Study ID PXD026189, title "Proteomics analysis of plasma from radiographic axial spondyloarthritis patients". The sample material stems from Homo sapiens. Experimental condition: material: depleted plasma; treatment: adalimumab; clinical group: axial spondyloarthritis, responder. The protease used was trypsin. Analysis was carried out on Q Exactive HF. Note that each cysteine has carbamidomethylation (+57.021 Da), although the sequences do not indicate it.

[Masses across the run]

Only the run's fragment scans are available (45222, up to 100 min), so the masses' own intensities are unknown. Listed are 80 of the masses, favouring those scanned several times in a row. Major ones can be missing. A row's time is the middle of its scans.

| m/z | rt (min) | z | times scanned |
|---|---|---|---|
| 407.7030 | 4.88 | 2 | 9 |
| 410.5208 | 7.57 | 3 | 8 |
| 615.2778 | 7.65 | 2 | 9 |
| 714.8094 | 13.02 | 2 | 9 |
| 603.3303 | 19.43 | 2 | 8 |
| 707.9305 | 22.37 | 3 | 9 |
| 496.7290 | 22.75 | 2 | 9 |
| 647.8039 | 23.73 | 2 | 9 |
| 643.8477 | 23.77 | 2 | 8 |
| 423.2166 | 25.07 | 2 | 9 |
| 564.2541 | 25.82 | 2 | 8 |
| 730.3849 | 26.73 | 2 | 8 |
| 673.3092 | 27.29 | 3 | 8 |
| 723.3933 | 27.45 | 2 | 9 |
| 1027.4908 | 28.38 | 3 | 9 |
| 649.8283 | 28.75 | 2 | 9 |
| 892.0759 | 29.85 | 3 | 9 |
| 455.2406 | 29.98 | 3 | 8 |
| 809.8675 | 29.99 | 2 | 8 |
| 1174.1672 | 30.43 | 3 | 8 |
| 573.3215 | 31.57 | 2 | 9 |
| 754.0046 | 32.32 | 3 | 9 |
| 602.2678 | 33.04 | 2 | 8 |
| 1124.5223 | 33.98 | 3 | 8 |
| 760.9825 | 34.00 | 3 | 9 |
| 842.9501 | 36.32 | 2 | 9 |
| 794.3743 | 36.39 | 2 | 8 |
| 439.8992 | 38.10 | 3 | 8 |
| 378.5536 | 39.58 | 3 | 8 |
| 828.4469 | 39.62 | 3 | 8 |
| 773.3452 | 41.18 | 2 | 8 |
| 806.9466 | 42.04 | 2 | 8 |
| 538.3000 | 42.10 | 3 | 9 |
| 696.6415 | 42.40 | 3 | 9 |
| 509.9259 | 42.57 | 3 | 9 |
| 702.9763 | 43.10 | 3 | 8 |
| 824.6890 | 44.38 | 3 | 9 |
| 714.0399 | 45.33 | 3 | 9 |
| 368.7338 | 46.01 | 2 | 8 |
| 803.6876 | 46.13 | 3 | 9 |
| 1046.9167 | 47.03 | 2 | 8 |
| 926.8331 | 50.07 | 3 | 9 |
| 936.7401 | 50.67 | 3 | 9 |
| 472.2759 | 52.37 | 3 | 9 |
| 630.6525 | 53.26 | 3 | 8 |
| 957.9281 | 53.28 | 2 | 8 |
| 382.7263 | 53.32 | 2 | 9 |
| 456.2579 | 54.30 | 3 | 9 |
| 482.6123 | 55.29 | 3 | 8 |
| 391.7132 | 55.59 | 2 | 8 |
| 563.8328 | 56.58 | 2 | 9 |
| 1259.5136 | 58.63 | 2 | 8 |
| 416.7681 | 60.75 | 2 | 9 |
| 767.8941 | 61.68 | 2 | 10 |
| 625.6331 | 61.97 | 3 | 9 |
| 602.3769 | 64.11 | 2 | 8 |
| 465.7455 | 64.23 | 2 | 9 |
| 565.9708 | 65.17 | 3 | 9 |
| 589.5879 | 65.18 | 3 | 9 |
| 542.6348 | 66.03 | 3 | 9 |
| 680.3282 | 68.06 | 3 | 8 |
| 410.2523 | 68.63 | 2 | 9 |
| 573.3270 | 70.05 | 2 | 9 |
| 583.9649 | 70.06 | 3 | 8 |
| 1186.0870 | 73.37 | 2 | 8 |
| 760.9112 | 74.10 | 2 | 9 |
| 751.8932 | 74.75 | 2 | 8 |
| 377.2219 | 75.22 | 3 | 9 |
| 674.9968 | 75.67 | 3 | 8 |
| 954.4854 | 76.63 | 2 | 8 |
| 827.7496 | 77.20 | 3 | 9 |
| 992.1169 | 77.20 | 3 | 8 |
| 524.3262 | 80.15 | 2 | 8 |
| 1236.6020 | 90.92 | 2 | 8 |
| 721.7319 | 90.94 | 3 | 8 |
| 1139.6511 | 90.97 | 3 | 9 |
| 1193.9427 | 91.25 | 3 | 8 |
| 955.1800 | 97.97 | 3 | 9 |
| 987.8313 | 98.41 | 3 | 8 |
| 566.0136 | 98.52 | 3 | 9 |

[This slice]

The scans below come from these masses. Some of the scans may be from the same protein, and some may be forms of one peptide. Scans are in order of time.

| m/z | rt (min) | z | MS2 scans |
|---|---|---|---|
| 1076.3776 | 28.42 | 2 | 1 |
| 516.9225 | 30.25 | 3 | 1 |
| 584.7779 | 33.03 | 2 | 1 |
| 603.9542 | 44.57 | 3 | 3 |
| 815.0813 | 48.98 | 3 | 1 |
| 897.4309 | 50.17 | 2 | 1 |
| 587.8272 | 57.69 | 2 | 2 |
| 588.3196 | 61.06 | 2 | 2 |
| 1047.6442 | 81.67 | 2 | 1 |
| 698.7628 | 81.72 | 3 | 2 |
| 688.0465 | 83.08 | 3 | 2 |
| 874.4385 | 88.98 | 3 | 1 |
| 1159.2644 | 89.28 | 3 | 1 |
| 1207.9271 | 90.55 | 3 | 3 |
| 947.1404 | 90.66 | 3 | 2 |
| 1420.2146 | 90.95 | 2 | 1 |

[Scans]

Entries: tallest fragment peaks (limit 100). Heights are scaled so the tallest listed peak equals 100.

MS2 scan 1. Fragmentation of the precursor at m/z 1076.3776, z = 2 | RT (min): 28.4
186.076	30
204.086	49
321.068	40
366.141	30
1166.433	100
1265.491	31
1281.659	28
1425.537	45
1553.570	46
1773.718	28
Proposed sequence: CCYDGACVNNDETCEQ[+0.9840]R (confidence 0.40) or CCYDGACVNN[+0.9840]DETCEQR (confidence 0.25) or CCYDGACVN[+0.9840]NDETCEQR (confidence 0.20)
Positional isomers that this scan does not fully resolve.
Source protein: Complement C5 (C5, P01031)
Peak identities for the first candidate: 1166.433 y9+, 1265.491 y10+, 1425.537 y11+, 1553.570 y13+, 321.068 b2+

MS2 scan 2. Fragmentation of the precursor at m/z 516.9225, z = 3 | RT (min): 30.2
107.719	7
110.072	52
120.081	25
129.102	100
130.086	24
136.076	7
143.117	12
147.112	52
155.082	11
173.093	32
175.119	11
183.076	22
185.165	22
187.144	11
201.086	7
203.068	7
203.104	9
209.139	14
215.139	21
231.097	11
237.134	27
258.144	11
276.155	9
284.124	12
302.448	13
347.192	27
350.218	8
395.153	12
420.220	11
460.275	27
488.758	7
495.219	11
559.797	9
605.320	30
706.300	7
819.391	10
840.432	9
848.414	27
Proposed sequence: EATEAAKCN[+0.9840]LLAEK (confidence 0.95)
Source protein: Alpha-2-HS-glycoprotein (AHSG, P02765)
Peak identities: 147.112 y1+, 276.155 y2+, 347.192 y3+, 460.275 y4+, 848.414 y7+, 488.758 y8++, 559.797 y10++, 201.086 b2+, 129.102 y1-H2O+, 130.086 y1-NH3+, 258.144 y2-H2O+, 183.076 b2-H2O+, 284.124 b3-H2O+, 173.093 a2+

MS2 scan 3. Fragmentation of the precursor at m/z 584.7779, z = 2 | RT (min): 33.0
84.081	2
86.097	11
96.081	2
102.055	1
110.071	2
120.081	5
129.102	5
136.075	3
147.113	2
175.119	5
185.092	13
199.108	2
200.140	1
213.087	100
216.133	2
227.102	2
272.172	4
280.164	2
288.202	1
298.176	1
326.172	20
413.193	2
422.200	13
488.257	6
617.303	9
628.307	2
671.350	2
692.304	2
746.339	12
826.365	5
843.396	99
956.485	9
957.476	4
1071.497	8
Proposed sequence: PDLPEENQAR (confidence 0.90)
Source protein: Complement C5 (C5, P01031)
Peak identities: 175.119 y1+, 488.257 y4+, 617.303 y5+, 746.339 y6+, 843.396 y7+, 422.200 y7++, 956.485 y8+, 1071.497 y9+, 213.087 b2+, 326.172 b3+, 826.365 y7-NH3+, 413.193 y7-H2O++, 185.092 a2+, 298.176 a3+, 199.108 PE-CO internal, 227.102 PE internal, 86.097 imm(L/I), 102.055 imm(E)

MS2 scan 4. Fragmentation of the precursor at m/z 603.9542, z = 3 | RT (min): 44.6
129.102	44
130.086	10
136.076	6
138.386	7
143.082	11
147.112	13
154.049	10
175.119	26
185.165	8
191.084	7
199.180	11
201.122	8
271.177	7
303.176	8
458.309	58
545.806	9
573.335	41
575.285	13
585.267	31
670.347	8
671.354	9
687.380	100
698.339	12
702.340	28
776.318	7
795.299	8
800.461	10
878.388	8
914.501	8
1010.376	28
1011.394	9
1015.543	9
Proposed sequence: SMEDKGM[+15.9949]TNINDGLLR (confidence 0.45) or SM[+15.9949]EDKGMTNINDGLLR (confidence 0.45)
Positional isomers that this scan does not fully resolve.
Source protein: Inter-alpha-trypsin inhibitor heavy chain H3 (ITIH3, Q06033)
Peak identities for the first candidate: 175.119 y1+, 458.309 y4+, 573.335 y5+, 687.380 y6+, 800.461 y7+, 914.501 y8+, 1015.543 y9+, 795.299 b7+, 1010.376 b9+, 271.177 y2-NH3+, 670.347 y6-NH3+, 191.084 a2+

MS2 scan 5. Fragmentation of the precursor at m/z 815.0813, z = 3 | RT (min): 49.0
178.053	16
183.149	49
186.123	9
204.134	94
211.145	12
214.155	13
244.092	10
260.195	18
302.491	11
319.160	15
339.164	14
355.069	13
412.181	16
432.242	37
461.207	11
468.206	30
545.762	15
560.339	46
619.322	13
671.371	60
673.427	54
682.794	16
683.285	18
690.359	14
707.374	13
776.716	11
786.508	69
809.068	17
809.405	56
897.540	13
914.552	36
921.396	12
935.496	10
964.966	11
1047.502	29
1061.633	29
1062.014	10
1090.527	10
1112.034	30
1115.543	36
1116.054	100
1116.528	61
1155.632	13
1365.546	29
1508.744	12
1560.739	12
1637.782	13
Proposed sequence: QLKEHAVEGDCDFQLLKLDGK (confidence 0.99)
Source protein: Alpha-2-HS-glycoprotein (AHSG, P02765)
Peak identities: 204.134 y2+, 319.160 y3+, 432.242 y4+, 560.339 y5+, 673.427 y6+, 786.508 y7+, 914.552 y8+, 1061.633 y9+, 1508.744 y13+, 1637.782 y14+, 707.374 b6+, 935.496 b8+, 186.123 y2-H2O+, 897.540 y8-NH3+, 619.322 b5-NH3+, 690.359 b6-NH3+, 1090.527 b10-NH3+, 545.762 b10-NH3++, 682.794 b12-H2O++, 683.285 b12-NH3++, 1112.034 b19-NH3++, 214.155 a2+, 809.068 parent-H2O+++, 809.405 parent-NH3+++

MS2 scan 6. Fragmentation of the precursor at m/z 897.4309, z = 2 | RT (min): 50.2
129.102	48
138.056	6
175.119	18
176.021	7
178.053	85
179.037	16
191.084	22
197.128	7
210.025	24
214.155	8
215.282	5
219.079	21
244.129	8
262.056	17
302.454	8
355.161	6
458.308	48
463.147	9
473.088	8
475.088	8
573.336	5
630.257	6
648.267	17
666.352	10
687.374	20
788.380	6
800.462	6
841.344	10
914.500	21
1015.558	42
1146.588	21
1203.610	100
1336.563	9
Proposed sequence: SMEDKGMTNINDGLLR (confidence 0.99)
Source protein: Inter-alpha-trypsin inhibitor heavy chain H3 (ITIH3, Q06033)
Peak identities: 175.119 y1+, 458.308 y4+, 573.336 y5+, 687.374 y6+, 800.462 y7+, 914.500 y8+, 1015.558 y9+, 1146.588 y10+, 1203.610 y11+, 666.352 y12++, 788.380 y14++, 219.079 b2+, 463.147 b4+, 648.267 b6+, 1336.563 b12+, 630.257 b6-H2O+, 191.084 a2+, 244.129 DK internal

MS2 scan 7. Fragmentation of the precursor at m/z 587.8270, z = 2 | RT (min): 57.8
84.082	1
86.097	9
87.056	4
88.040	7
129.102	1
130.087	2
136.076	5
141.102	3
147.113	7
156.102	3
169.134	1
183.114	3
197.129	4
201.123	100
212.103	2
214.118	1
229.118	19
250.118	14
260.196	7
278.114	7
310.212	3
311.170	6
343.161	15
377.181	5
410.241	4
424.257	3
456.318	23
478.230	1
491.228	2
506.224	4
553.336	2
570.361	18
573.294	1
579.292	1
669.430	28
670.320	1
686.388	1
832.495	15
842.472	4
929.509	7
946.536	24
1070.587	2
Proposed sequence: DINYVNPVIK (confidence 0.99)
Source protein: Complement C5 (C5, P01031)
Peak identities: 147.113 y1+, 260.196 y2+, 456.318 y4+, 570.361 y5+, 669.430 y6+, 832.495 y7+, 946.536 y8+, 229.118 b2+, 343.161 b3+, 506.224 b4+, 129.102 y1-H2O+, 130.087 y1-NH3+, 553.336 y5-NH3+, 929.509 y8-NH3+, 88.040 a1+, 201.123 a2+, 478.230 a4+, 169.134 PV-CO internal, 197.129 PV internal, 212.103 NP internal, 214.118 VN internal, 250.118 NY-CO internal, 278.114 NY internal, 310.212 PVI internal, 311.170 VNP internal, 377.181 NYV internal, 410.241 VNPV internal, 424.257 NPVI internal, 491.228 NYVN internal, 84.082 imm(K-NH3), 86.097 imm(L/I), 87.056 imm(N), 136.076 imm(Y)

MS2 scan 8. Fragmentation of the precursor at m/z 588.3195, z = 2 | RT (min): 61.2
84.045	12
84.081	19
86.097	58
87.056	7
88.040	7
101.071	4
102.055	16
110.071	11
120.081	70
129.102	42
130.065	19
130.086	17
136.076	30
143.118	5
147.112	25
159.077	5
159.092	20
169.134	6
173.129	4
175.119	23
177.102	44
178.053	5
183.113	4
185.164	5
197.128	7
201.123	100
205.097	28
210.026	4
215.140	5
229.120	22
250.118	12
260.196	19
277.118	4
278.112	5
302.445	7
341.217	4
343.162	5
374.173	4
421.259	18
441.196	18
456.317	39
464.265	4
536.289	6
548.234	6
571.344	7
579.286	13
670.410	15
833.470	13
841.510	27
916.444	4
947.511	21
Against scan 7, the neutral mass is about 0.98 Da heavier. The peaks in common include scan 7's b2+, b3+, y1+, y2+ and y4+. Moved by the same mass: that scan's y5+ to 571.344, y6+ to 670.410, y7+ to 833.470, y8+ to 947.511.
Proposed sequence: DINYVN[+0.9840]PVIK (confidence 0.99)
Source protein: Complement C5 (C5, P01031)
Peak identities: 147.112 y1+, 260.196 y2+, 456.317 y4+, 571.344 y5+, 670.410 y6+, 833.470 y7+, 947.511 y8+, 229.120 b2+, 343.162 b3+, 916.444 b8+, 129.102 y1-H2O+, 130.086 y1-NH3+, 88.040 a1+, 201.123 a2+, 169.134 PV-CO internal, 197.128 PV internal, 250.118 NY-CO internal, 278.112 NY internal, 84.081 imm(K-NH3), 86.097 imm(L/I), 87.056 imm(N), 136.076 imm(Y)

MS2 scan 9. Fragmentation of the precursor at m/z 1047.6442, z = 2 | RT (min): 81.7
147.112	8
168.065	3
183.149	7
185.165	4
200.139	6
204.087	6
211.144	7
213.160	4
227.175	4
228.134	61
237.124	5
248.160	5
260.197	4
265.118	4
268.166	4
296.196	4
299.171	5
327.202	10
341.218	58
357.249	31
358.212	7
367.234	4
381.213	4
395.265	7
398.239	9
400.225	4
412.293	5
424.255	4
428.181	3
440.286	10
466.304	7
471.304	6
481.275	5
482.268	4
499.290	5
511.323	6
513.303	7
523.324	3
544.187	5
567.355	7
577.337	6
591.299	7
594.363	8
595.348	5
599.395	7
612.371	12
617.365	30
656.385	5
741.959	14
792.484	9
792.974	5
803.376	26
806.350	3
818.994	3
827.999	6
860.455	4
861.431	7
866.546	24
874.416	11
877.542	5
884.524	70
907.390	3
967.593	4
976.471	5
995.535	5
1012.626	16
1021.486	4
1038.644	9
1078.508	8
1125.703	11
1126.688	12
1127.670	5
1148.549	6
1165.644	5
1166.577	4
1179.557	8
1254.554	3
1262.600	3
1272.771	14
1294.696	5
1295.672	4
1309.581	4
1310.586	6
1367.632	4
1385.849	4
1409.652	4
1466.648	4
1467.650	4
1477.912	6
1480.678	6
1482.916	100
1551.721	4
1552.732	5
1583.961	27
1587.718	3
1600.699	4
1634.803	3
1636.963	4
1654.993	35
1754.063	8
Proposed sequence: LNLVATPLFLKPGIPYPIK (confidence 0.99)
Source protein: Complement C5 (C5, P01031)
Peak identities: 147.112 y1+, 260.197 y2+, 357.249 y3+, 617.365 y5+, 884.524 y8+, 1012.626 y9+, 1125.703 y10+, 1272.771 y11+, 1385.849 y12+, 1482.916 y13+, 741.959 y13++, 1583.961 y14+, 792.484 y14++, 1654.993 y15+, 827.999 y15++, 1754.063 y16+, 877.542 y16++, 228.134 b2+, 341.218 b3+, 440.286 b4+, 511.323 b5+, 612.371 b6+, 1477.912 b14+, 818.994 y15-H2O++, 594.363 b6-H2O+, 595.348 b6-NH3+, 200.139 a2+, 412.293 a4+, 1038.644 parent-H2O++, 183.149 PL-CO internal, 185.165 LV-CO internal, 211.144 PL internal, 213.160 LV internal, 268.166 PGI internal, 327.202 NLV internal, 358.212 PLF internal, 398.239 NLVA internal, 599.395 PLFLK internal
Probable co-eluting peptide: YRGDQDATM[+15.9949]SILDISM[+15.9949]MTGFAPDTDDLK, charge 3, m/z 1047.14; its peaks: 591.299 y5+, 803.376 y7+, 874.416 y8+, 907.390 b8+, 1021.486 y9+, 1078.508 y10+, 1179.557 y11+, 1310.586 y12+, 1367.632 b12+

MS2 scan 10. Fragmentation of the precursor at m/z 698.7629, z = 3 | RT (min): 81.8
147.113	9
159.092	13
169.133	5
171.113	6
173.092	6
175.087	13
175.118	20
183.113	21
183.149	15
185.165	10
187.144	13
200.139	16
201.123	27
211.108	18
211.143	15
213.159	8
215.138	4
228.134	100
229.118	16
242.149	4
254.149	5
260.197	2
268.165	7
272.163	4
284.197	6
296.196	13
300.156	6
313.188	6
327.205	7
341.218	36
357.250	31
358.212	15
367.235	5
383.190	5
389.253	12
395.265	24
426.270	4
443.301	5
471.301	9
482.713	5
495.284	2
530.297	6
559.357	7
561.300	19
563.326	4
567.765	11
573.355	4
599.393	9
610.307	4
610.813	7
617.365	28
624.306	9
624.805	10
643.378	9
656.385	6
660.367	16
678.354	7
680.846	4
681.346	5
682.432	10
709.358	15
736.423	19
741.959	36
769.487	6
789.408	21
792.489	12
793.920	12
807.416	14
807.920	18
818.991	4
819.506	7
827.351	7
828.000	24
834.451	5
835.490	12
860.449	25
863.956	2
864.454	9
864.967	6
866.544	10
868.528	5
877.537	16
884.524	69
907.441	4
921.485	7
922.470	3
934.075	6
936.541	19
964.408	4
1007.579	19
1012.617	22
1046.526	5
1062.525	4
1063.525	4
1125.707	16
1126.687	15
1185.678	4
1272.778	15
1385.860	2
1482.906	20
Same neutral mass as scan 9, in a different charge state and at about the same time. Recurring here: that scan's y10+, y11+, y12+, y13+, y13++, y14++, y15++ and y16++.
Proposed sequence: LNLVATPLFLKPGIPYPIK (confidence 0.99)
Source protein: Complement C5 (C5, P01031)
Peak identities: 147.113 y1+, 260.197 y2+, 357.250 y3+, 617.365 y5+, 884.524 y8+, 1012.617 y9+, 1125.707 y10+, 1272.778 y11+, 1385.860 y12+, 1482.906 y13+, 741.959 y13++, 792.489 y14++, 828.000 y15++, 877.537 y16++, 934.075 y17++, 228.134 b2+, 341.218 b3+, 818.991 y15-H2O++, 868.528 y16-H2O++, 211.108 b2-NH3+, 200.139 a2+, 254.149 VAT-H2O internal, 268.165 PGI internal, 272.163 VAT internal, 284.197 LVA internal, 327.205 NLV internal, 358.212 PLF internal, 389.253 FLK internal, 599.393 PLFLK internal

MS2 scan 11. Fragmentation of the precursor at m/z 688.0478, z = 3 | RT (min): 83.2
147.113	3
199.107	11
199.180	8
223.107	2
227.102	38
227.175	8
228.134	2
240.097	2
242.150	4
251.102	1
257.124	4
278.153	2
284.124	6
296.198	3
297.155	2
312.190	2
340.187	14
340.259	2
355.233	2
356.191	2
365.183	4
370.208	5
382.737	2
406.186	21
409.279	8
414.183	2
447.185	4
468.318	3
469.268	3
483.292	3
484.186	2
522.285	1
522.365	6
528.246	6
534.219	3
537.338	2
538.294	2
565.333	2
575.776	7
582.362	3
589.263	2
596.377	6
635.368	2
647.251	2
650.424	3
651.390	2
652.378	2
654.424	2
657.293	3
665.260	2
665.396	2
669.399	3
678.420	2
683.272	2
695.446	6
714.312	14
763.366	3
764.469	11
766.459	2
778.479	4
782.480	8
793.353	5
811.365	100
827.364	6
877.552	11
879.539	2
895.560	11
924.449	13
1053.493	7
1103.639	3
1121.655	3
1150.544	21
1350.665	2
Proposed sequence: GALQVLIEMKNQDVKFTK (confidence 0.45)
Peak identities: 147.113 y1+, 242.150 b3+, 370.208 b4+, 582.362 b6+, 695.446 b7+, 1350.665 y11-NH3+, 565.333 b6-NH3+, 678.420 b7-NH3+

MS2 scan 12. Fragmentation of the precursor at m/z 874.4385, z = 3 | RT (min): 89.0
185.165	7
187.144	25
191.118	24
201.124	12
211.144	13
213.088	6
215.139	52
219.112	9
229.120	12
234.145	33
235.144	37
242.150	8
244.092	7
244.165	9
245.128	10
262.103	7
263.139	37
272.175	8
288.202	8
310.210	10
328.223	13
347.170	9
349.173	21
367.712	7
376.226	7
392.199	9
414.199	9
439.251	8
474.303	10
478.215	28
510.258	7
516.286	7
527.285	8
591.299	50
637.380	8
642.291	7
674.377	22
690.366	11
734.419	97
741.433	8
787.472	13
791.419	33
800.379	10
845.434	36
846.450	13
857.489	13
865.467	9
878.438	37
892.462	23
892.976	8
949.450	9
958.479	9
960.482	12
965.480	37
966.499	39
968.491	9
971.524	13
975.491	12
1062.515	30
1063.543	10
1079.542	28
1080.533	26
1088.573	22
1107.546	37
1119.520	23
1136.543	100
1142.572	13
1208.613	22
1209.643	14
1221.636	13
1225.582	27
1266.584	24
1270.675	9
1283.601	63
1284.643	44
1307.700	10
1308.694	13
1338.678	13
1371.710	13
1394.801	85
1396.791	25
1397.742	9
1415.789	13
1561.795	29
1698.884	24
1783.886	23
Proposed sequence: VYLQGLIDCYLFGNSSTVLEDSK (confidence 0.90)
Source protein: Serum amyloid A-4 protein (SAA4, P35542)
Peak identities: 234.145 y2+, 349.173 y3+, 478.215 y4+, 591.299 y5+, 690.366 y6+, 791.419 y7+, 878.438 y8+, 965.480 y9+, 1136.543 y11+, 1283.601 y12+, 263.139 b2+, 376.226 b3+, 787.472 b7+, 1225.582 b10+, 1338.678 b11+, 1119.520 y11-NH3+, 1266.584 y12-NH3+, 245.128 b2-H2O+, 235.144 a2+

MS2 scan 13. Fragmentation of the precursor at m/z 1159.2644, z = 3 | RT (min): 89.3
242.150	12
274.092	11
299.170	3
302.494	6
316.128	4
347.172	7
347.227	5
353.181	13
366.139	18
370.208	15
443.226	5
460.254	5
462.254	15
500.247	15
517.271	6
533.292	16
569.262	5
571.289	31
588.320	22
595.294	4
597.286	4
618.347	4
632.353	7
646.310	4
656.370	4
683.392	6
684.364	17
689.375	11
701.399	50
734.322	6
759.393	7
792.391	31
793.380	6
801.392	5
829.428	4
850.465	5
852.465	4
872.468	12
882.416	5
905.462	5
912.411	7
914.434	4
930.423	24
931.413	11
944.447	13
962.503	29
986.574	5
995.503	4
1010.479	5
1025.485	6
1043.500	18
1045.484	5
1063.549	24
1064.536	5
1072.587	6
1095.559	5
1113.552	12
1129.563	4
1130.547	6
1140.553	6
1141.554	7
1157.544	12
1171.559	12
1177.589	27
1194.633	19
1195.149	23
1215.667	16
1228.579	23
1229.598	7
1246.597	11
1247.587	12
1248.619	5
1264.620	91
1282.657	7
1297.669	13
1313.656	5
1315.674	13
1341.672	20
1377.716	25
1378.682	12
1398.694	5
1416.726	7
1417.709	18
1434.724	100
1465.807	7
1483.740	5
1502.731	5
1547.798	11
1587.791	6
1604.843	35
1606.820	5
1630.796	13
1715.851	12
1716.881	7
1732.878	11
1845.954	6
Proposed sequence: no reliable match

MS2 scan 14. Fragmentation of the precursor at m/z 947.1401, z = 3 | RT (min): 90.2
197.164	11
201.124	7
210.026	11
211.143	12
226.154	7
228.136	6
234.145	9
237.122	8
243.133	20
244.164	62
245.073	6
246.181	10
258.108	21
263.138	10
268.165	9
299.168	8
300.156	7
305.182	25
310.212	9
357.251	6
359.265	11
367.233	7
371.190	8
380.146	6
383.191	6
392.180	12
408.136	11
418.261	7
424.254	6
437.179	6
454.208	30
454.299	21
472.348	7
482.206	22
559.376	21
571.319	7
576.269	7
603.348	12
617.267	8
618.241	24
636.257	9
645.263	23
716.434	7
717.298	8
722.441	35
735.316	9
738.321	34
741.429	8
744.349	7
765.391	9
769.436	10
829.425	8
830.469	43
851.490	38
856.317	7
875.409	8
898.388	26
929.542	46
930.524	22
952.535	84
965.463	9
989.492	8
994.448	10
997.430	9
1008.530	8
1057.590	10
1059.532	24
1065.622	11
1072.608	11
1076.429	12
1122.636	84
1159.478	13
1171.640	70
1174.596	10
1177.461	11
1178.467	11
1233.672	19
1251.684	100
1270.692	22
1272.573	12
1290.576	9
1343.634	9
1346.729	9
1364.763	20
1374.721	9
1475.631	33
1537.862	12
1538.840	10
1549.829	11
Proposed sequence: YGGGFYSTQDTINAIEGLTEYSLLVK (confidence 0.99)
Source protein: Complement C5 (C5, P01031)
Peak identities: 246.181 y2+, 359.265 y3+, 472.348 y4+, 559.376 y5+, 722.441 y6+, 851.490 y7+, 952.535 y8+, 1065.622 y9+, 1122.636 y10+, 1251.684 y11+, 1364.763 y12+, 1549.829 y14+, 482.206 b5+, 645.263 b6+, 1076.429 b10+, 1177.461 b11+, 1290.576 b12+, 1475.631 b14+, 1233.672 y11-H2O+, 1159.478 b11-H2O+, 1272.573 b12-H2O+, 454.208 a5+, 617.267 a6+, 299.168 INA internal, 300.156 IEG internal, 371.190 AIEG internal, 380.146 EYS internal, 1178.467 b11+ M+1

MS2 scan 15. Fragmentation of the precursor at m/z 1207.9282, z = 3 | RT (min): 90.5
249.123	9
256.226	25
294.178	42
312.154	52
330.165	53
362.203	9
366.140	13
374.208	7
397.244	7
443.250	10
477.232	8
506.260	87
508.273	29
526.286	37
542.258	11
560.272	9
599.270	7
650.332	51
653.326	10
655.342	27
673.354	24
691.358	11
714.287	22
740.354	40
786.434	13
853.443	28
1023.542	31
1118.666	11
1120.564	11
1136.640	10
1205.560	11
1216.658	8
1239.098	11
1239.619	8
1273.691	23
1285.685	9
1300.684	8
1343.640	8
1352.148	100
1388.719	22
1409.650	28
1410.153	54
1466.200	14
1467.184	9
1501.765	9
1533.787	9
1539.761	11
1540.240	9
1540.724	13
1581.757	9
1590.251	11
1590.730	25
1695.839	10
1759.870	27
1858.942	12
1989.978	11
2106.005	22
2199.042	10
Proposed sequence: ETVLTFIDPEGSEVDMVEEIDHIGIISFPDFK (confidence 0.99)
Source protein: Complement C5 (C5, P01031)
Peak identities: 294.178 y2+, 506.260 y4+, 653.326 y5+, 740.354 y6+, 853.443 y7+, 1023.542 y9+, 1136.640 y10+, 1273.691 y11+, 1388.719 y12+, 1759.870 y15+, 1858.942 y16+, 1989.978 y17+, 1239.098 y22++, 1352.148 y24++, 1409.650 y25++, 1466.200 y26++, 1539.761 y27++, 1590.251 y28++, 330.165 b3+, 443.250 b4+, 691.358 b6+, 1343.640 y24-NH3++, 1581.757 y28-NH3++, 312.154 b3-H2O+, 526.286 b5-H2O+, 673.354 b6-H2O+, 786.434 b7-H2O+, 249.123 TF internal, 362.203 LTF internal, 477.232 TFID internal, 1410.153 y25++ M+1

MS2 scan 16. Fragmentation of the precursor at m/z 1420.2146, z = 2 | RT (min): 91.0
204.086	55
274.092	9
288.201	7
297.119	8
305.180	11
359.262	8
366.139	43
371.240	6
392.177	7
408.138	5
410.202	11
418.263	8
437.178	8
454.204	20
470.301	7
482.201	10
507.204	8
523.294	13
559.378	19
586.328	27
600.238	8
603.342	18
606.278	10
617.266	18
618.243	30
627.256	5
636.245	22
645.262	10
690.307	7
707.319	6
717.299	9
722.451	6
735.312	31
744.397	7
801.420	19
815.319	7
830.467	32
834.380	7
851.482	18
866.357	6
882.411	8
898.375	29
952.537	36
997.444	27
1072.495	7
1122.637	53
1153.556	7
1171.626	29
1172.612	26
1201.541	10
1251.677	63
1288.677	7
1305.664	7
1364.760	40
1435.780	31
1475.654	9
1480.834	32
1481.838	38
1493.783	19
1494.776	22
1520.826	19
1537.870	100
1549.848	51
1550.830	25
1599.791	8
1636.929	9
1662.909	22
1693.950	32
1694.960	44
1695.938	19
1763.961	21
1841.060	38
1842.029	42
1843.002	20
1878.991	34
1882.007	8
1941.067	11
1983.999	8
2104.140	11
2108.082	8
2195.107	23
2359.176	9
Same neutral mass as scan 14, at another charge. The peaks in common include scan 14's y5+, y6+, y7+, y8+, y10+, y11+, y12+ and y14+.
Proposed sequence: YGGGFYSTQDTINAIEGLTEYSLLVK (confidence 0.90)
Source protein: Complement C5 (C5, P01031)
Peak identities: 359.262 y3+, 559.378 y5+, 722.451 y6+, 851.482 y7+, 952.537 y8+, 1122.637 y10+, 1251.677 y11+, 1364.760 y12+, 1435.780 y13+, 1549.848 y14+, 1662.909 y15+, 1763.961 y16+, 1878.991 y17+, 2108.082 y19+, 2195.107 y20+, 482.201 b5+, 645.262 b6+, 1475.654 b14+, 627.256 b6-H2O+, 815.319 b8-H2O+, 454.204 a5+, 617.266 a6+

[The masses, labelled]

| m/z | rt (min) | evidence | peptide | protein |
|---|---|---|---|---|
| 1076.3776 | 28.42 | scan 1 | CCYDGACVNNDETCEQ[+0.9840]R (site uncertain) | C5 |
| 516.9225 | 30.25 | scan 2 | EATEAAKCN[+0.9840]LLAEK | AHSG |
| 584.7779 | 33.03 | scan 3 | PDLPEENQAR | C5 |
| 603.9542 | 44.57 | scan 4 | SMEDKGM[+15.9949]TNINDGLLR (site uncertain) | ITIH3 |
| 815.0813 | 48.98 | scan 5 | QLKEHAVEGDCDFQLLKLDGK | AHSG |
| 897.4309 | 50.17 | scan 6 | SMEDKGMTNINDGLLR | ITIH3 |
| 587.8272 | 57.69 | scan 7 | DINYVNPVIK | C5 |
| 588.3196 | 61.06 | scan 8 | DINYVN[+0.9840]PVIK | C5 |
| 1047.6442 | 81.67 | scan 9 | LNLVATPLFLKPGIPYPIK | C5 |
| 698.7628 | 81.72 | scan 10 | LNLVATPLFLKPGIPYPIK | C5 |
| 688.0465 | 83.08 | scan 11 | GALQVLIEMKNQDVKFTK (only a guess) | - |
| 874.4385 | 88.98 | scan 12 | VYLQGLIDCYLFGNSSTVLEDSK | SAA4 |
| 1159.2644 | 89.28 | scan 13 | unknown | - |
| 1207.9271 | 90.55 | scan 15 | ETVLTFIDPEGSEVDMVEEIDHIGIISFPDFK | C5 |
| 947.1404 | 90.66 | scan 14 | YGGGFYSTQDTINAIEGLTEYSLLVK | C5 |
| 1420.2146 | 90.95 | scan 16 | YGGGFYSTQDTINAIEGLTEYSLLVK | C5 |

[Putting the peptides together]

- Scans 1, 3, 7, 8, 9, 10, 14, 15 and 16: 6 peptides of Complement C5 (C5, P01031). These scans cover residues 158-189, 354-372, 440-449, 698-714, 1263-1272 and 1280-1305 of its 1676 residues.
- Scans 2 and 5: 2 peptides of Alpha-2-HS-glycoprotein (AHSG, P02765). These scans cover residues 104-124 and 212-225 of its 367 residues.